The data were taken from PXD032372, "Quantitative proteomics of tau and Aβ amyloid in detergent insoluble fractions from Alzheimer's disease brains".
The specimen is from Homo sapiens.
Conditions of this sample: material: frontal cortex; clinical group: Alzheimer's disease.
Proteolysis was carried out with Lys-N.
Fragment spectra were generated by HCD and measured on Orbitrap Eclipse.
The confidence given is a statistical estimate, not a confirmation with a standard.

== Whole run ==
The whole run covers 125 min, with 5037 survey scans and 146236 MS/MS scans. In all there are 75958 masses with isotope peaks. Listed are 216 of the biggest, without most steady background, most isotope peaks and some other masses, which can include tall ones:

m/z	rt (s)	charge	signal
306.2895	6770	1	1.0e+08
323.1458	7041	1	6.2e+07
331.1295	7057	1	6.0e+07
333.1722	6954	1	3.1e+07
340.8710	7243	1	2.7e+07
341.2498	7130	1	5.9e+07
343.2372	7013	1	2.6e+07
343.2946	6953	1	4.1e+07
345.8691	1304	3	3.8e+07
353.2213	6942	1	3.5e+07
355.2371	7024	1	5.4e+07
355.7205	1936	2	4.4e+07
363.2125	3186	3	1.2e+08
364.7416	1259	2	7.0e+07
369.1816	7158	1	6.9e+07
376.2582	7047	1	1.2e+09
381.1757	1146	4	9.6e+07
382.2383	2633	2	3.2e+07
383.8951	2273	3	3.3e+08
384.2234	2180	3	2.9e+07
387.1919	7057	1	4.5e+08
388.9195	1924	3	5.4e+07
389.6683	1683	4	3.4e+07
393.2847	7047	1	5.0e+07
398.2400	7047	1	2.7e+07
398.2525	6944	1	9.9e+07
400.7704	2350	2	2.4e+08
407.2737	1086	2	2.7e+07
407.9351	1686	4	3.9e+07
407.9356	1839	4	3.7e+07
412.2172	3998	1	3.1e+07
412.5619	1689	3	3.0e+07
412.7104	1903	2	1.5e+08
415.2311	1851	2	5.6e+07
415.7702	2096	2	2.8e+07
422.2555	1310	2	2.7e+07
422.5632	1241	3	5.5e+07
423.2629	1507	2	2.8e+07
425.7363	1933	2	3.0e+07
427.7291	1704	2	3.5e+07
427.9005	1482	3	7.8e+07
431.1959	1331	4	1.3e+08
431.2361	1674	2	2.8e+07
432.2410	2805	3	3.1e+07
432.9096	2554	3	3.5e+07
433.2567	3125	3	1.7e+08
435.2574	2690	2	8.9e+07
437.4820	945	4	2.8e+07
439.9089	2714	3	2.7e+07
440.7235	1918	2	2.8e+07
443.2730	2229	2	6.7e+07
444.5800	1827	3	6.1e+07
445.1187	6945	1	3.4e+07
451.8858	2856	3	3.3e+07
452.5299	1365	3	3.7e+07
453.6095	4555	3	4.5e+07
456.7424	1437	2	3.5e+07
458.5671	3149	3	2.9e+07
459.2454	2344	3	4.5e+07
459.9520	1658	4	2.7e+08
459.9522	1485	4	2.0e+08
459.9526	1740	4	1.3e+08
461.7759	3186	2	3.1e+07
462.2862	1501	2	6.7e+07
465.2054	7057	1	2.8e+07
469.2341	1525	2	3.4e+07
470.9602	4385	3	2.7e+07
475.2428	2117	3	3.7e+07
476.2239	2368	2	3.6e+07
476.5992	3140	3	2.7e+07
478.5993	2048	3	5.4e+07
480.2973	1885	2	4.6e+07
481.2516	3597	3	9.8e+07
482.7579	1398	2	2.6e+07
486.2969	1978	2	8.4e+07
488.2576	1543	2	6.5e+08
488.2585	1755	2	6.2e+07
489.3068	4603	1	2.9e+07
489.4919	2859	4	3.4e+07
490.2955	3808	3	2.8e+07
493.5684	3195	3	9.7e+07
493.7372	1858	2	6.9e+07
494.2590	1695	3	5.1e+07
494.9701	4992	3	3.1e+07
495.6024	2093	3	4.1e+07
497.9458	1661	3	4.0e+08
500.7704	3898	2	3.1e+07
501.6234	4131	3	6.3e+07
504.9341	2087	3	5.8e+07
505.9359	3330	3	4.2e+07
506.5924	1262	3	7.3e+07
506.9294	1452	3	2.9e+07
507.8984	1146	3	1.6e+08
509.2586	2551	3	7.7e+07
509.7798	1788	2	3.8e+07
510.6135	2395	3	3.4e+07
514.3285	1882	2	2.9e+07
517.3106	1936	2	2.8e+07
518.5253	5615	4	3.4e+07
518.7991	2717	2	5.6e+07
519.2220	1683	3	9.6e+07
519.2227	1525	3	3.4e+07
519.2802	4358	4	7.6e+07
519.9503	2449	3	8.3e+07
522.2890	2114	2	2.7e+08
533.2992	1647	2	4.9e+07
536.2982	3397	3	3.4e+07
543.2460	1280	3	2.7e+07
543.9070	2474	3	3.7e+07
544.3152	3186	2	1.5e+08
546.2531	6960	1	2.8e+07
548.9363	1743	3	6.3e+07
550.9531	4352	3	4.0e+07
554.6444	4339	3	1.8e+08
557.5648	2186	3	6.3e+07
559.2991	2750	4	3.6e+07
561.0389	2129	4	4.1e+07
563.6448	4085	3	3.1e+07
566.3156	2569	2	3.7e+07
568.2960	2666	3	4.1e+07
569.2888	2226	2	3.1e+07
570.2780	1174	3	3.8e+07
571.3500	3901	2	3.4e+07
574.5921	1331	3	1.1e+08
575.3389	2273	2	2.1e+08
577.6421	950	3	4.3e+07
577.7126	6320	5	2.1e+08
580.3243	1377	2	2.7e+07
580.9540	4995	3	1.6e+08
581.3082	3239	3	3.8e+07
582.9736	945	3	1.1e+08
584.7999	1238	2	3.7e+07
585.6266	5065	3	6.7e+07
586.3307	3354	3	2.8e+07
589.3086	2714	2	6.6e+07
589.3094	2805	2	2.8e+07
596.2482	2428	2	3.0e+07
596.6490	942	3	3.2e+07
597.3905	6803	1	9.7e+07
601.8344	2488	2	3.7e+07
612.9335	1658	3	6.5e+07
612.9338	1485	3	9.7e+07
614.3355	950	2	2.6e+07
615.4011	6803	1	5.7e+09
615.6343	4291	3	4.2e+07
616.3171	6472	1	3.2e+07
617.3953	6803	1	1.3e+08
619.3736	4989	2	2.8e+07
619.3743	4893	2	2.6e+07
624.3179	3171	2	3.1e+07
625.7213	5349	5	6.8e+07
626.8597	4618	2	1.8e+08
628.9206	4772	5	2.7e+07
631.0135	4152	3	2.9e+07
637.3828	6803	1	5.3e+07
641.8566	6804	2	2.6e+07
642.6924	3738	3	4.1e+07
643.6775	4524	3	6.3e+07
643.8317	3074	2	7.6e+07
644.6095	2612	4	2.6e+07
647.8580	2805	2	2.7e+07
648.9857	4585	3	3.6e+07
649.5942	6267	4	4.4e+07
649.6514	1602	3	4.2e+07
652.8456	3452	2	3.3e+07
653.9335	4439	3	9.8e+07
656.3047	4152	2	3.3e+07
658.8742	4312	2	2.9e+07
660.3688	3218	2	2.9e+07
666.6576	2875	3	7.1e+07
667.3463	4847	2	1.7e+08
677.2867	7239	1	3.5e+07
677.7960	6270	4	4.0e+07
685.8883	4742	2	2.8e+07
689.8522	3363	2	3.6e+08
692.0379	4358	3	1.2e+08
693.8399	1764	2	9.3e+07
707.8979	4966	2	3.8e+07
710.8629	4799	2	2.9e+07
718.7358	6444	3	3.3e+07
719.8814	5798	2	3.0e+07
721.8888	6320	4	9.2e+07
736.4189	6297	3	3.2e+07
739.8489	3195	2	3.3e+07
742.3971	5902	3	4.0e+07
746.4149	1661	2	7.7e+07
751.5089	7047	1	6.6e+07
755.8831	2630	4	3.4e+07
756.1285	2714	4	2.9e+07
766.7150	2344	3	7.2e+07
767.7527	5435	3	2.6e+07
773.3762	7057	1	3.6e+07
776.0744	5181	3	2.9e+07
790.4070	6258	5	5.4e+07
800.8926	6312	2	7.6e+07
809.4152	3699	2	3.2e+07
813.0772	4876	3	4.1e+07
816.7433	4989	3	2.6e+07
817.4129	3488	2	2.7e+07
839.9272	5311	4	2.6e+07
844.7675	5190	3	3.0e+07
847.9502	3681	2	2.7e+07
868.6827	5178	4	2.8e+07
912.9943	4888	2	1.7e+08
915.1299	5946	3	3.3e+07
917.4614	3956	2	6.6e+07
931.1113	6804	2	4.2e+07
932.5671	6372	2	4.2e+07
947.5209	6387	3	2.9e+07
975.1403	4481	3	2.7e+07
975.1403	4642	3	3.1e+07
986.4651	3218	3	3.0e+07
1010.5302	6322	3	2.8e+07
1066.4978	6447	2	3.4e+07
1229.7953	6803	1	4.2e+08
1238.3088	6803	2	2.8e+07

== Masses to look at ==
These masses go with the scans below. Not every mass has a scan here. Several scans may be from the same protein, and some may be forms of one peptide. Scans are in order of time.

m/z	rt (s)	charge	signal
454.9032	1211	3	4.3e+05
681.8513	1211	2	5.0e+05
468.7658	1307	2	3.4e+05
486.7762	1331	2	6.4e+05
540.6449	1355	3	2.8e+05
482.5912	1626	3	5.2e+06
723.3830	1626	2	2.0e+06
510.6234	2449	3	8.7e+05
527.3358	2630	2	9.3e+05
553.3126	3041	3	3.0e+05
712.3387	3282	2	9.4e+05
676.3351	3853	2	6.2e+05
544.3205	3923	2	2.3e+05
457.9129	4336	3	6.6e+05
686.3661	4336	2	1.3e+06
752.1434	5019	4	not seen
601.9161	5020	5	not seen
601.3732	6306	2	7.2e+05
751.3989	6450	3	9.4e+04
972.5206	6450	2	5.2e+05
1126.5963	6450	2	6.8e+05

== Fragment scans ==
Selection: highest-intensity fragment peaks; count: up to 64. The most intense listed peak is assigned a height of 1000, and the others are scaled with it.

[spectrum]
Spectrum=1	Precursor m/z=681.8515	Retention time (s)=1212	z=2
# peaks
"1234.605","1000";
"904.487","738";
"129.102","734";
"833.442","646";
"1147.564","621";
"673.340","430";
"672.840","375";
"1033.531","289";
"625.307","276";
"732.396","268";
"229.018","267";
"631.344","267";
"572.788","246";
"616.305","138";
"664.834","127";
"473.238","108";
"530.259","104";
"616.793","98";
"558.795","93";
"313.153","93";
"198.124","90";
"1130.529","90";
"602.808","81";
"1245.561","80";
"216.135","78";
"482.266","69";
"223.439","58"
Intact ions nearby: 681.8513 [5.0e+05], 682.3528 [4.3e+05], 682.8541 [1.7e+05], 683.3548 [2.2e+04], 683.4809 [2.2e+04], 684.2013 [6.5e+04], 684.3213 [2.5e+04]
Peaks accounted for: y6 (631.34); y7 +T (732.40); y8 +T (833.44); y9 +A (904.49); y10 +E (1033.53); y11 +N (1147.56); y12 +S (1234.61); b2 +KS (216.14); b5 +NEA (530.26); b9²⁺ (473.24); b11²⁺ +QA (572.79); b12²⁺ +S (616.31); y11-NH3 (1130.53); b2-H2O (198.12); b3-NH3 (313.15); prec-H2O²⁺ (672.84); prec-NH3²⁺ (673.34)
First choice: KSNEATTGRQASL [high]
From: Limbic system-associated membrane protein (LSAMP, Q13449)

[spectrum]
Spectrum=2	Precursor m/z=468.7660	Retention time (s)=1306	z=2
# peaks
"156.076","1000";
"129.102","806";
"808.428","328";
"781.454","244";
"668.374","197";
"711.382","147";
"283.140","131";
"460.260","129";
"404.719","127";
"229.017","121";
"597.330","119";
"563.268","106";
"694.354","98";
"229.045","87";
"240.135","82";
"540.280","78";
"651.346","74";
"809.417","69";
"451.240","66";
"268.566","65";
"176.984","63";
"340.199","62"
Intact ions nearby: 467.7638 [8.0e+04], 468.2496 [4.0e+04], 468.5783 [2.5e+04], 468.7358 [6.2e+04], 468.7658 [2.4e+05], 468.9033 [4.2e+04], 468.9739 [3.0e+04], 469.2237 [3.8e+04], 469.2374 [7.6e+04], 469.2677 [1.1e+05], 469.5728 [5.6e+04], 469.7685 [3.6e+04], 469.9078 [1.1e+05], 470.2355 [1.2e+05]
Peaks accounted for: y1 +H (156.08); y7 (711.38); y8 +P (808.43); y8²⁺ (404.72); b3 +KPN (340.20); b6 +ASV (597.33); b7 +A (668.37); b8 +L (781.45); y7-NH3 (694.35); b7-NH3 (651.35); prec-NH3²⁺ (460.26); internal-PNA (283.14); internal-PNASVA (540.28)
First choice: KPNASVALH [high]
From: 26S proteasome regulatory subunit 6B (PSMC4, P43686)

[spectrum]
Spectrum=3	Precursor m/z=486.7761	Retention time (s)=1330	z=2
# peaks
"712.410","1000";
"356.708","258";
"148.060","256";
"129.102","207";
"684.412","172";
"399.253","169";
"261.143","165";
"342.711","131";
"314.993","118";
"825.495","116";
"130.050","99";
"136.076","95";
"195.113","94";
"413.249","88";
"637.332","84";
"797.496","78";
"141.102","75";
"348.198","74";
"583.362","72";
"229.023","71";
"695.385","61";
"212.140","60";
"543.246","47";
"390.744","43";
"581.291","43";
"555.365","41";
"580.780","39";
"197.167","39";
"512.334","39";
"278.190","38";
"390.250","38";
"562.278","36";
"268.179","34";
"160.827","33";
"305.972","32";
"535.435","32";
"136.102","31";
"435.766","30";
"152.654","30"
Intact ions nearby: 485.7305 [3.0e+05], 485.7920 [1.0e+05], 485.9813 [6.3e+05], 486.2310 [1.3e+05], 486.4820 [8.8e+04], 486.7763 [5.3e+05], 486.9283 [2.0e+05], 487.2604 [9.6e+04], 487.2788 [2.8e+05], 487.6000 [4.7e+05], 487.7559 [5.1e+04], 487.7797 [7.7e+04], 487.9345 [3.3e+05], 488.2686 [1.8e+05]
Peaks accounted for: y1 +E (148.06); y2 +L (261.14); b4 (512.33); b5 +A (583.36); b6 +E (712.41); b6²⁺ (356.71); b7 +L (825.50); b7²⁺ (413.25); y1-H2O (130.05); b6-NH3 (695.39); b6-NH3²⁺ (348.20); a6 (684.41); a7 (797.50)
First choice: QRKVAELE [low]; else KRINAEIE [very low]
The fragments do not clearly separate these candidates.

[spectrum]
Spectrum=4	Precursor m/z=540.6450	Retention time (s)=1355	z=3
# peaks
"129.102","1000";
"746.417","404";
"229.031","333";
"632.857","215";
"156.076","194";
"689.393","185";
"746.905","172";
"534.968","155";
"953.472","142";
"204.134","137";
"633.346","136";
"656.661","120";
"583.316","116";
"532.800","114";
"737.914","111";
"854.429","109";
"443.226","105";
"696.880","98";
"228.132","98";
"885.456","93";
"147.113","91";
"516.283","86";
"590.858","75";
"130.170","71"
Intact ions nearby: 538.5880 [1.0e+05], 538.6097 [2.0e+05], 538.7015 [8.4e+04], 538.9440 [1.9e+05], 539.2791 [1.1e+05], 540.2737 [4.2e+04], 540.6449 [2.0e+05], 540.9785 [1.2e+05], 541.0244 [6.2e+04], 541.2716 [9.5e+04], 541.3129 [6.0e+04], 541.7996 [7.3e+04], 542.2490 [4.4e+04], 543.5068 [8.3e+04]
Peaks accounted for: y2 +KG (204.13); y11²⁺ (632.86); b5 (633.35); b6 +L (746.42); y13-NH3²⁺ (737.91); prec-NH3³⁺ (534.97)
First choice: KQVYNLTVRAKDKG [fairly high]; else KNIVTPRTPPPSQGK [very low]
The fragments do not clearly separate these candidates.
From: Protocadherin Fat 1 (FAT1, Q14517)

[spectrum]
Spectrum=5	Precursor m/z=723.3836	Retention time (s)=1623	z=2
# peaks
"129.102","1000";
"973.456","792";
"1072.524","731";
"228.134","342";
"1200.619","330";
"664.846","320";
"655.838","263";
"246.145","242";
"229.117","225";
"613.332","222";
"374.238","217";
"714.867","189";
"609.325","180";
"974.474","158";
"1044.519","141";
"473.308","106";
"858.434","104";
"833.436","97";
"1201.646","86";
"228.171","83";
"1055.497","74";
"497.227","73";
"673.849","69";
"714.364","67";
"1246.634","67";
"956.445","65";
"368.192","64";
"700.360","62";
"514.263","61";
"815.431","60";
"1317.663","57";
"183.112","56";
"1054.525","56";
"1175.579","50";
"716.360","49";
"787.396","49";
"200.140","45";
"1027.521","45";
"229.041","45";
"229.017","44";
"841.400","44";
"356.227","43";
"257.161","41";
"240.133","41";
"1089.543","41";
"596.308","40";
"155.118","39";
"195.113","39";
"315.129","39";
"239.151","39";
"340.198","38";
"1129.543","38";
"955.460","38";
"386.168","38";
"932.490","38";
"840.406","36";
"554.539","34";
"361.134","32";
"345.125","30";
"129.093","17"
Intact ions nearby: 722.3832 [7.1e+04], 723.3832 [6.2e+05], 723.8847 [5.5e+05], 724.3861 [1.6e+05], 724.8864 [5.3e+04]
Peaks accounted for: y2 +QV (246.15); y3 +K (374.24); y4 +V (473.31); y8 (833.44); y9 +V (932.49); y11 +NE (1175.58); y12 +A (1246.63); y13 +A (1317.66); b2 +KA (200.14); b5 +ANE (514.26); b6 +V (613.33); b7 +S (700.36); b8 +S (787.40); b9 +A (858.43); b10 +D (973.46); b11 +V (1072.52); b12 +K (1200.62); b13²⁺ +Q (664.85); y2-H2O (228.13); y2-NH3 (229.12); y3-H2O (356.23); y8-H2O (815.43); y10-NH3 (1044.52); b2-NH3 (183.11); b4-NH3 (368.19); b5-NH3 (497.23); b6-NH3 (596.31); b9-H2O (840.41); b9-NH3 (841.40); b10-H2O (955.46); b10-NH3 (956.45); b11-H2O (1054.53); b11-NH3 (1055.50); b13-H2O²⁺ (655.84); prec-NH3²⁺ (714.87); internal-VK (228.17); internal-KQ (257.16); internal-ANE (315.13); internal-SSAD (361.13); internal-AANE (386.17)
First choice: KAANEVSSADVKQV [high]
From: Limbic system-associated membrane protein (LSAMP, Q13449)

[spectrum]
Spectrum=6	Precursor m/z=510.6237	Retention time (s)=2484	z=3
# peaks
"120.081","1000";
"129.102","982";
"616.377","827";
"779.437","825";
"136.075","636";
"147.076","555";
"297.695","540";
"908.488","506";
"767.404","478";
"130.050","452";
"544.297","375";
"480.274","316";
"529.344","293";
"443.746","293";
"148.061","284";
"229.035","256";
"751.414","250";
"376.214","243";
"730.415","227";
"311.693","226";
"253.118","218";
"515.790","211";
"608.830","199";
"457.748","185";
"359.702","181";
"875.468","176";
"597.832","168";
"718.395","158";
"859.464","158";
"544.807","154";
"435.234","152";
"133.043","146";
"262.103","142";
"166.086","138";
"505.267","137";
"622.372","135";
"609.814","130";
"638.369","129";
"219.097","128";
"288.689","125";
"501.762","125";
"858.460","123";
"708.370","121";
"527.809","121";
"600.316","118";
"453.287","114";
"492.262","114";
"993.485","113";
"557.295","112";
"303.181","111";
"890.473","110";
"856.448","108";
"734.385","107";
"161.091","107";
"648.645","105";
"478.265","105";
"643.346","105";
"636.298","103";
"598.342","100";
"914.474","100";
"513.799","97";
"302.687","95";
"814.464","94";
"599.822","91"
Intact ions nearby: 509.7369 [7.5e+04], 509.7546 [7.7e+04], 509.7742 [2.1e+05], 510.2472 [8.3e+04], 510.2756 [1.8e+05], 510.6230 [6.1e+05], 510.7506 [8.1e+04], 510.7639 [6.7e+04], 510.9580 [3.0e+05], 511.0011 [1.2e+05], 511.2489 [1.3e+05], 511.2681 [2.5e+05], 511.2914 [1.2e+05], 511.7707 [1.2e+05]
Peaks accounted for: y1 +Q (147.08); y4 +LRI (529.34); y5 +S (616.38); y6 +Y (779.44); y7 +E (908.49); b5 (622.37); b5²⁺ (311.69); b6 +E (751.41); b6²⁺ (376.21); b7 +Y (914.47); b7²⁺ (457.75); y1-NH3 (130.05); y7-H2O (890.47); b4-NH3 (492.26); b5-H2O²⁺ (302.69); b5-NH3²⁺ (303.18); b6-NH3 (734.39); imm(Y) (136.08)
First choice: KRHSLEYSLRIQ [fairly high]
From: Limbic system-associated membrane protein (LSAMP, Q13449)

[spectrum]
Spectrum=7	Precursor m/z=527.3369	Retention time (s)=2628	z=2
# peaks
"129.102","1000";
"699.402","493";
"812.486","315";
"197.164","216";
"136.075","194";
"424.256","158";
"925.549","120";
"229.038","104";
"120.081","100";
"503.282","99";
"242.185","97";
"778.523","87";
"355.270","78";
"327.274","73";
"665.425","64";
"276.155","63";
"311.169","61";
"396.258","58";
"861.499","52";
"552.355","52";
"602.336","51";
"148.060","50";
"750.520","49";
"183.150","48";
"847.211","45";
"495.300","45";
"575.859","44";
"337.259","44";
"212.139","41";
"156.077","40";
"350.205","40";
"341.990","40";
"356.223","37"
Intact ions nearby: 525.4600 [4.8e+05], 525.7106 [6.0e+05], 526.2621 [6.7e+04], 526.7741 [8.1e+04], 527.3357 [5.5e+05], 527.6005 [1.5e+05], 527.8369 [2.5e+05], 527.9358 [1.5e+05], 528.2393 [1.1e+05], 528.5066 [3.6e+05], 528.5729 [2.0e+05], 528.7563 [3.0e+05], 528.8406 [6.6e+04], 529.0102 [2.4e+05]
Peaks accounted for: y1 +E (148.06); y2 +K (276.16); y5 +GGI (503.28); y7 +PV (699.40); y7²⁺ (350.21); y8 +L (812.49); b2 +KI (242.19); b3 +L (355.27); b7 (665.43); b8 +I (778.52); b3-H2O (337.26); a3 (327.27); a8 (750.52); internal-PVGG (311.17); internal-PVGGI (424.26)
First choice: KILPVGGIKE [high]
From: Lon protease homolog, mitochondrial (LONP1, P36776)

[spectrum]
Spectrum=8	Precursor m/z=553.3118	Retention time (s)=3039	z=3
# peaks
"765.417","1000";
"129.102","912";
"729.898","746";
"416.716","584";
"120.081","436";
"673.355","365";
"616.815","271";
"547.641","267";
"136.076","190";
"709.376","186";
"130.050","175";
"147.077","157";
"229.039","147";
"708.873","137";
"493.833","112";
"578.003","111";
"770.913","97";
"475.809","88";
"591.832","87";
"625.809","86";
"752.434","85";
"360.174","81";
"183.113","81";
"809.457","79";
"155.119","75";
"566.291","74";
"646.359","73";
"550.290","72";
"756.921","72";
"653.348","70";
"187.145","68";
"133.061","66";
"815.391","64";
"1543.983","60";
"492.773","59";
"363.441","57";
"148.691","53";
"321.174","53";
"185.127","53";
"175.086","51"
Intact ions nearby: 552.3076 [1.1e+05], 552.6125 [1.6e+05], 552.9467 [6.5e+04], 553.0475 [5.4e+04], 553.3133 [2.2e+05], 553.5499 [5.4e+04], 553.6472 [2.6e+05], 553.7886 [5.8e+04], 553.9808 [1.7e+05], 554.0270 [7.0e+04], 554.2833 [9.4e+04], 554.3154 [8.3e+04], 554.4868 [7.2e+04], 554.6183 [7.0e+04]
Peaks accounted for: y7²⁺ (416.72); y10²⁺ +LAD (566.29); y11²⁺ +T (616.82); y12²⁺ +L (673.36); y13²⁺ +L (729.90); y14²⁺ +A (765.42); b2-NH3 (183.11); prec-NH3³⁺ (547.64); internal-AL (185.13)
First choice: KALLTLADGRRDESL [fairly high]
From: Annexin A3 (ANXA3, P12429)

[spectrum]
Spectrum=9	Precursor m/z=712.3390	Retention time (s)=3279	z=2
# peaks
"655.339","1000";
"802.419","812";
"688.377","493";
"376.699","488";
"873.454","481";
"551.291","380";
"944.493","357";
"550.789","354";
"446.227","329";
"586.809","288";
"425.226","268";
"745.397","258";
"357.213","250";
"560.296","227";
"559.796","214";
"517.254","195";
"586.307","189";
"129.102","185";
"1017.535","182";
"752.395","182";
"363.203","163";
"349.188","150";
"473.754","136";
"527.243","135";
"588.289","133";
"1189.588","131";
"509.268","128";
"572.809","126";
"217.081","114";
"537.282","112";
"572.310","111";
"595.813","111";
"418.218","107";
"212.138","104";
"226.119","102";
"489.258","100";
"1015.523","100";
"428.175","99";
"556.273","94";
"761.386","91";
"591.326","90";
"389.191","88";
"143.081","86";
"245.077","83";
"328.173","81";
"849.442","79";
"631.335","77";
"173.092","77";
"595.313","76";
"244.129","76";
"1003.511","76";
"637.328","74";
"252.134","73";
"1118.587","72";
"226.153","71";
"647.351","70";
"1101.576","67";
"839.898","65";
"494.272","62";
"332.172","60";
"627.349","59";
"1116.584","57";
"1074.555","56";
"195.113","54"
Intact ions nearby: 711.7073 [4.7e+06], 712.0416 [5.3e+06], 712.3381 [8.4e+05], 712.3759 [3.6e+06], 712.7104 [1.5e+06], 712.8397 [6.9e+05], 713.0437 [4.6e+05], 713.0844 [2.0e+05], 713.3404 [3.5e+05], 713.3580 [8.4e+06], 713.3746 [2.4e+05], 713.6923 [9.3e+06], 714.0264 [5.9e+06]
Peaks accounted for: b6 (647.35); b7 +N (761.39); b9 +LE (1003.51); b10 +A (1074.56); b11 +D (1189.59); y2-H2O (217.08)
First choice: KFGSNINLEADES [fairly high]
From: Prefoldin subunit 4 (PFDN4, Q9NQP4)
Likely co-fragmented peptide: KPSQDVPPPATAAAGGPPHPQL [z=3] - b2 (226.15); y3 (357.21); y4 (494.27); b5 (556.27); y5 (591.33); b6 (655.34); y6 (688.38); y7 (745.40); b7 (752.40); y8 (802.42); b8 (849.44); y9 (873.45); y10 (944.49); y11 (1015.52); b10 (1017.54); b11 (1118.59)

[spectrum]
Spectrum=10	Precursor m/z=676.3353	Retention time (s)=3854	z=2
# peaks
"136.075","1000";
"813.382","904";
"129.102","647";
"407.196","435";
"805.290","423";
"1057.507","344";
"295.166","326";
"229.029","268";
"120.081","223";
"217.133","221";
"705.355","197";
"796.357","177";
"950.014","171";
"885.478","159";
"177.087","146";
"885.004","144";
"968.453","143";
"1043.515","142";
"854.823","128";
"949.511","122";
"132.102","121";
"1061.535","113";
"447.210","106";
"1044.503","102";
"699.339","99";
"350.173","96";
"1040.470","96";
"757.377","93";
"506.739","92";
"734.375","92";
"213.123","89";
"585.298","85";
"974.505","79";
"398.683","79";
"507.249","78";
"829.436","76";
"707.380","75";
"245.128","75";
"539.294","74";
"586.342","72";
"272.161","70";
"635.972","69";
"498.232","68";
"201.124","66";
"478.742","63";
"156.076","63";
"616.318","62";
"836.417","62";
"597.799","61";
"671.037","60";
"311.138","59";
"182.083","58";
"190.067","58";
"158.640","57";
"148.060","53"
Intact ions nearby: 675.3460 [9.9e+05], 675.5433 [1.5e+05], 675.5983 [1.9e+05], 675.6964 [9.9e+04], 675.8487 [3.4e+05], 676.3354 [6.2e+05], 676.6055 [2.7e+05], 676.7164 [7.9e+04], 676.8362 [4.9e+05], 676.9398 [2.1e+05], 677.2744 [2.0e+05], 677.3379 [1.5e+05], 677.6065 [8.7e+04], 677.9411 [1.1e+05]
Peaks accounted for: y1 +I (132.10); y2 +Y (295.17); y4 +PF (539.29); b5 (585.30); b6 +N (699.34); b6²⁺ (350.17); b7 +N (813.38); b7²⁺ (407.20); b9 +PF (1057.51); b7-NH3 (796.36); b7-NH3²⁺ (398.68); b8-NH3²⁺ (447.21); b9-NH3 (1040.47); internal-PF-CO (217.13); internal-PF (245.13); internal-FY (311.14); imm(F) (120.08); imm(Y) (136.08)
First choice: KQEQANNPFYI [high]
From: AP-3 complex subunit delta-1 (AP3D1, O14617)

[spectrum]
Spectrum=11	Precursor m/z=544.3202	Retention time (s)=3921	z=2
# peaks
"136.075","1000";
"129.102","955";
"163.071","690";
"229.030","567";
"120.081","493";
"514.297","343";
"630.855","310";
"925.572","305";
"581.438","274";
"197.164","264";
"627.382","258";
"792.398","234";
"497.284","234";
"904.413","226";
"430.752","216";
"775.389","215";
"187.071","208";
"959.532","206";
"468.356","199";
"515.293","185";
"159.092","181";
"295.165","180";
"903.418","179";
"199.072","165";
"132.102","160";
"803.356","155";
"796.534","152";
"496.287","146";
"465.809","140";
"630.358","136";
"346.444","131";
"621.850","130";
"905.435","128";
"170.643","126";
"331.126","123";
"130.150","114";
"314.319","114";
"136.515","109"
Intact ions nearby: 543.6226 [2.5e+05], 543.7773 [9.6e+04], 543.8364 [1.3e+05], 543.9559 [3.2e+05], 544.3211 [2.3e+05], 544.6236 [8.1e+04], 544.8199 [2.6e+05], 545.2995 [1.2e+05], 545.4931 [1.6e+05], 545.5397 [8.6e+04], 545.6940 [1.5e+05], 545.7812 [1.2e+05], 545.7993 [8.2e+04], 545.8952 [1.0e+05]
Peaks accounted for: y2 +SG (163.07); y10 (959.53); b4 (468.36); b5 +L (581.44); b8 +GTG (796.53); b9 +E (925.57); y4-H2O (331.13)
First choice: KLLLLGTGESG [fairly high]
From: Guanine nucleotide-binding protein subunit alpha-11 (GNA11, P29992) (or a close relative)

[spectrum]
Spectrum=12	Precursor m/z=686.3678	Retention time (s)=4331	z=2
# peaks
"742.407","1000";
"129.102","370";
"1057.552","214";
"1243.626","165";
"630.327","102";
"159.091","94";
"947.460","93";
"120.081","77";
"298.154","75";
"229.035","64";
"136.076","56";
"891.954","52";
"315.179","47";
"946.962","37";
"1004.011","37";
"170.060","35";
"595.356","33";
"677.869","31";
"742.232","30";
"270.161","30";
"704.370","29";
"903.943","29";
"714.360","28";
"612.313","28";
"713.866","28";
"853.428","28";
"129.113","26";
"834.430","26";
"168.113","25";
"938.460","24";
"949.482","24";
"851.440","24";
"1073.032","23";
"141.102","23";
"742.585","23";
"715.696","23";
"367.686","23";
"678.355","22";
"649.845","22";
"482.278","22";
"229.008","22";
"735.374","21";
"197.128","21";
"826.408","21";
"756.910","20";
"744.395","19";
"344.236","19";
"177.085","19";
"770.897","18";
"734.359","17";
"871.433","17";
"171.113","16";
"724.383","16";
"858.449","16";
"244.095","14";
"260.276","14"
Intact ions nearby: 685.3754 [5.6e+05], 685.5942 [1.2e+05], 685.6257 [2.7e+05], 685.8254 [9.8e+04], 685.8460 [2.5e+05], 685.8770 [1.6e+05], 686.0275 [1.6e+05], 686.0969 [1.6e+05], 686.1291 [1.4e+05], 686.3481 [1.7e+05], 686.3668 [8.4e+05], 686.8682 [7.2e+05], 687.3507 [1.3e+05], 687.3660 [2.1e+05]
Peaks accounted for: y6 (742.41); y9 +SLD (1057.55); y10 +W (1243.63); b2 +KW (315.18); b5 +SLD (630.33); b2-NH3 (298.15); b5-H2O (612.31); internal-PRVEL (595.36); imm(R) (129.11); imm(W) (159.09)
First choice: KWSLDPRVELE [fairly high]
From: Limbic system-associated membrane protein (LSAMP, Q13449)

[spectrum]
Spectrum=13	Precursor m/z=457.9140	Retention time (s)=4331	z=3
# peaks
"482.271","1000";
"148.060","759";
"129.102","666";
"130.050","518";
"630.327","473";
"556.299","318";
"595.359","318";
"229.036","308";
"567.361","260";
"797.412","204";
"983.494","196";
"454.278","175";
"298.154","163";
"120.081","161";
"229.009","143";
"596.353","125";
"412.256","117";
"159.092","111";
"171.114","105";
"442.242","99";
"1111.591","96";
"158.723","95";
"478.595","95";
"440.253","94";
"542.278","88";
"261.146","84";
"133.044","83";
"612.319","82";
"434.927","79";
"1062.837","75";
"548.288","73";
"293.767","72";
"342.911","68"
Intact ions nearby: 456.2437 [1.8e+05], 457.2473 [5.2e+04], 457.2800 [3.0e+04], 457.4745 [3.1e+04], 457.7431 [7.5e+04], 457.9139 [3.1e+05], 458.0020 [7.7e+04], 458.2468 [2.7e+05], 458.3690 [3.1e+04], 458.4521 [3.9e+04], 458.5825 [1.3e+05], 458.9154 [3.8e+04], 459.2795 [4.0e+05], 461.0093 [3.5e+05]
Peaks accounted for: y1 +E (148.06); y2 +L (261.15); b5 (630.33); b7²⁺ +PR (442.24); b9 +VE (1111.59); b9²⁺ (556.30); y1-H2O (130.05); b2-NH3 (298.15); b5-H2O (612.32); internal-LDPR (482.27); internal-PRVEL (595.36); imm(W) (159.09)
First choice: KWSLDPRVELE [fairly high]
From: Limbic system-associated membrane protein (LSAMP, Q13449)

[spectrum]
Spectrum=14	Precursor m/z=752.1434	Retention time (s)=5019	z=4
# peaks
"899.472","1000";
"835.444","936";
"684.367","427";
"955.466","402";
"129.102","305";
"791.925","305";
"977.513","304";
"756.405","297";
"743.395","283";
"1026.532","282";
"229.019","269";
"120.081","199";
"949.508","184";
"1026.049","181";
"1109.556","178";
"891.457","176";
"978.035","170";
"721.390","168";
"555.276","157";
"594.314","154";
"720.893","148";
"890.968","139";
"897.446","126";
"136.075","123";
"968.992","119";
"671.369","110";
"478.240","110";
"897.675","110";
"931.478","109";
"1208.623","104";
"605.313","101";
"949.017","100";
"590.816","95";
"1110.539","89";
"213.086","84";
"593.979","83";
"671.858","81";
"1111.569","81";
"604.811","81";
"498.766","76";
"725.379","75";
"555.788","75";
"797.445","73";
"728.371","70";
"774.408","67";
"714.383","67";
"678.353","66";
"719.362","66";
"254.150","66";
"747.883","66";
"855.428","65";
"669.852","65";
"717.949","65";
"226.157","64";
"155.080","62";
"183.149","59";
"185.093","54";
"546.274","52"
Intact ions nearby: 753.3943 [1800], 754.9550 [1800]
Peaks accounted for: y11²⁺ (671.37); y12²⁺ +V (720.89); y13²⁺ +A (756.41); y14²⁺ +A (791.93); y15²⁺ +S (835.44); y16²⁺ +Q (899.47); y17²⁺ +V (949.02); y18²⁺ +G (977.51); y19²⁺ +P (1026.05); y19³⁺ (684.37); b6 (743.40); b8 +PD (955.47); b8²⁺ (478.24); b10 +PG (1109.56); b10²⁺ (555.28); b11 +V (1208.62); b11²⁺ (604.81); b14²⁺ +QSA (747.88); y2-NH3 (213.09); y9-NH3 (1111.57); y9-H2O²⁺ (555.79); y16-NH3²⁺ (890.97); y18-NH3²⁺ (968.99); b6-H2O (725.38); b10-H2O²⁺ (546.27); internal-PG (155.08); internal-PGV (254.15); b11²⁺+i (605.31); y12²⁺+i (721.39)
First choice: KEKLEDPDPGVQSAAVNVIC[Carbamidomethyl]ELARRNP [fairly high]
From: AP-3 complex subunit delta-1 (AP3D1, O14617)

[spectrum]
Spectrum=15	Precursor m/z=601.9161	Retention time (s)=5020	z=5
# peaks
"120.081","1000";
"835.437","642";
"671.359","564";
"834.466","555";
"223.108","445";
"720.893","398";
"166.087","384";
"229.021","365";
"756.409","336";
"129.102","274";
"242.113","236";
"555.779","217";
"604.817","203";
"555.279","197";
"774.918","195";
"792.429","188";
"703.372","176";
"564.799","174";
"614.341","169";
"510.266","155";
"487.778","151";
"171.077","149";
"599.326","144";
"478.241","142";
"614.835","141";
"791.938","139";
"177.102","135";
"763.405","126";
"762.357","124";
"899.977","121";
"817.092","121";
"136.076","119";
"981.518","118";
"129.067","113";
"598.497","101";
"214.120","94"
The same neutral mass as scan 14, in a different charge state and at about the same time. Recurring here: scan 14's b8²⁺, b10²⁺, b11²⁺, y11²⁺, y12²⁺, y13²⁺, y14²⁺ and y15²⁺.
Peaks accounted for: y9²⁺ (564.80); y10²⁺ +V (614.34); y11²⁺ +N (671.36); y12²⁺ +V (720.89); y13²⁺ +A (756.41); y14²⁺ +A (791.94); y15²⁺ +S (835.44); b8²⁺ (478.24); b10²⁺ +PG (555.28); b11²⁺ +V (604.82); b10²⁺+i (555.78)
First choice: KEKLEDPDPGVQSAAVNVIC[Carbamidomethyl]ELARRNP [fairly high]
From: AP-3 complex subunit delta-1 (AP3D1, O14617)

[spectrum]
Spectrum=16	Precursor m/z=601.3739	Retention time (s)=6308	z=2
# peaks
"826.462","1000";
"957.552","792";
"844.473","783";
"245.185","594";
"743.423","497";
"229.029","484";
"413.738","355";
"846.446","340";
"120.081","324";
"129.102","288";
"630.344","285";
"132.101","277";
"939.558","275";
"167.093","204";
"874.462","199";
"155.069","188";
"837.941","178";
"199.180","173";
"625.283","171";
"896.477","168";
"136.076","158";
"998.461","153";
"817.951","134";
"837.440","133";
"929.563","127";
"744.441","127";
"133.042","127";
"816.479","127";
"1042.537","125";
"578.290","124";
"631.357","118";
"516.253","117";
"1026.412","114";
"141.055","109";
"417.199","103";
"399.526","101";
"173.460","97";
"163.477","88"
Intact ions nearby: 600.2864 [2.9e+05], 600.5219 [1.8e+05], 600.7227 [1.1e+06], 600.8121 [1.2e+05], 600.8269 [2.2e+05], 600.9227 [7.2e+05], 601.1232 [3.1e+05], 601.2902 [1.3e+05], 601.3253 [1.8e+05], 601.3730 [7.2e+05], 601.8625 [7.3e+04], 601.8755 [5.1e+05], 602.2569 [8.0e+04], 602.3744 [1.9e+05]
Peaks accounted for: y1 +I (132.10); y2 +L (245.19); b6 (630.34); b7 +L (743.42); b8 +T (844.47); b9 +L (957.55); b8-H2O (826.46); b8-H2O²⁺ (413.74); a8 (816.48); a9 (929.56)
First choice: KLSSDVLTLLI [high]
From: Lon protease homolog, mitochondrial (LONP1, P36776)

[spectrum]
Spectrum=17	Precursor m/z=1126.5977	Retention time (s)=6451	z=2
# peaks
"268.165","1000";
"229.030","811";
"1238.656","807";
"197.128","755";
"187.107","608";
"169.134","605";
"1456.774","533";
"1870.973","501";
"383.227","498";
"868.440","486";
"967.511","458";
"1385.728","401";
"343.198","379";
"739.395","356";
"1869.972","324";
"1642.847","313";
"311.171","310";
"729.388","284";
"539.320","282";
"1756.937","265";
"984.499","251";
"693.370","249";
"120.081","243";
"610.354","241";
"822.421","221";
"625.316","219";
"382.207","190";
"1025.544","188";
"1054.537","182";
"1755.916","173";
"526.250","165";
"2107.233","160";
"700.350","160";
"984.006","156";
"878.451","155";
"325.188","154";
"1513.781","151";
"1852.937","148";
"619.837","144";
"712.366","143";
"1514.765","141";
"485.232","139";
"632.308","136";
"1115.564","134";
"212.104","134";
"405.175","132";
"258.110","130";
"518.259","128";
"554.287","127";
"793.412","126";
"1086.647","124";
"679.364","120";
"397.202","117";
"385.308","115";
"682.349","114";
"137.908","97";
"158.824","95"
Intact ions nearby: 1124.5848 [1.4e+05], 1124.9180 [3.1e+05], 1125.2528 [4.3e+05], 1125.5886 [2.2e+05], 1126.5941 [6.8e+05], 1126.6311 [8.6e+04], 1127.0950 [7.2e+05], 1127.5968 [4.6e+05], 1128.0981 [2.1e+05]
Peaks accounted for: y2 +AP (187.11); y4 +PV (383.23); b3 +KDV (343.20); b5 +PV (539.32); b6 +A (610.35); b7 +E (739.40); b8 +E (868.44); b9 +V (967.51); b10 +S (1054.54); b12 +AL (1238.66); b12²⁺ (619.84); b13 +F (1385.73); b13²⁺ (693.37); b14 +A (1456.77); b15 +G (1513.78); b16 +E (1642.85); b17 +L (1755.92); b17²⁺ (878.45); b18 +N (1869.97); b19²⁺ +P (984.01); y3-H2O (268.17); b3-H2O (325.19); b11-H2O²⁺ (554.29); b18-NH3 (1852.94); internal-VP-CO (169.13); internal-VP (197.13); internal-NP (212.10); internal-AGE (258.11); internal-NPV (311.17); internal-NPVA (382.21); internal-FAGE (405.18); internal-PVAEE (526.25); internal-PVAEEV (625.32); imm(F) (120.08); b18+i (1870.97)
First choice: KDVPVAEEVSALFAGELNPVAP [high]
From: AP-3 complex subunit delta-1 (AP3D1, O14617)

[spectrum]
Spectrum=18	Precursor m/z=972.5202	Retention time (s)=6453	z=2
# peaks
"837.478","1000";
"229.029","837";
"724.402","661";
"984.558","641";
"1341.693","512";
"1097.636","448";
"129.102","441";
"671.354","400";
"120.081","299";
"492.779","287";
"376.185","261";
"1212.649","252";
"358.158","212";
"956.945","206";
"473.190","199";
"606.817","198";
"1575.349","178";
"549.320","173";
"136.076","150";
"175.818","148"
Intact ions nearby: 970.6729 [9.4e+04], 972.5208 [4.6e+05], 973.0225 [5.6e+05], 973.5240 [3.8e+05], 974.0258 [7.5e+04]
Peaks accounted for: b7 (724.40); b8 +I (837.48); b9 +F (984.56); b9²⁺ (492.78); b10 +I (1097.64); b10²⁺ (549.32); b11 +D (1212.65); b12 +E (1341.69); b12²⁺ (671.35); internal-IDE (358.16); internal-FID (376.19); imm(F) (120.08)
First choice: KENAPAIIFIDEIDAIAT [fairly high]
From: 26S proteasome regulatory subunit 6B (PSMC4, P43686)

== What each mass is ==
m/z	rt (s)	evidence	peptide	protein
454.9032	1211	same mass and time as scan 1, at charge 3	KSNEATTGRQASL	LSAMP
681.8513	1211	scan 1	KSNEATTGRQASL	LSAMP
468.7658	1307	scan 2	KPNASVALH	PSMC4
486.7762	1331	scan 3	QRKVAELE (uncertain)	-
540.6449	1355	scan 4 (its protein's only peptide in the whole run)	KQVYNLTVRAKDKG	FAT1 (rests on one peptide)
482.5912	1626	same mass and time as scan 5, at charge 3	KAANEVSSADVKQV	LSAMP
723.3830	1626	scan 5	KAANEVSSADVKQV	LSAMP
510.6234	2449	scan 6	KRHSLEYSLRIQ	LSAMP
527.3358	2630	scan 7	KILPVGGIKE	LONP1
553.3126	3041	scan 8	KALLTLADGRRDESL	ANXA3
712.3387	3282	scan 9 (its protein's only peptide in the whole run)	KFGSNINLEADES	PFDN4 (rests on one peptide)
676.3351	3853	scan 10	KQEQANNPFYI	AP3D1
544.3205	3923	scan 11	KLLLLGTGESG	GNA11 (or a close relative)
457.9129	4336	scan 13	KWSLDPRVELE	LSAMP
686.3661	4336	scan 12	KWSLDPRVELE	LSAMP
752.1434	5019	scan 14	KEKLEDPDPGVQSAAVNVIC[Carbamidomethyl]ELARRNP	AP3D1
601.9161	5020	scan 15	KEKLEDPDPGVQSAAVNVIC[Carbamidomethyl]ELARRNP	AP3D1
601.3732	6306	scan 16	KLSSDVLTLLI	LONP1
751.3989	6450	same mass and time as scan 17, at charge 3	KDVPVAEEVSALFAGELNPVAP	AP3D1
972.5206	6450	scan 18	KENAPAIIFIDEIDAIAT	PSMC4
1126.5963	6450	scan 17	KDVPVAEEVSALFAGELNPVAP	AP3D1

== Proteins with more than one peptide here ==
- Scans 1, 5, 6, 12 and 13: 4 peptides of Limbic system-associated membrane protein (LSAMP, Q13449). These scans cover residues 77-99, 198-211 and 225-237 of its 338 residues.
- Scans 2 and 18: 2 peptides of 26S proteasome regulatory subunit 6B (PSMC4, P43686). These scans cover residues 125-133 and 255-272 of its 418 residues.
- Scans 7 and 16: 2 peptides of Lon protease homolog, mitochondrial (LONP1, P36776). These scans cover residues 690-700 and 888-897 of its 959 residues.
- Scans 10, 14, 15 and 17: 3 peptides of AP-3 complex subunit delta-1 (AP3D1, O14617). These scans cover residues 189-215, 588-609 and 673-683 of its 1153 residues.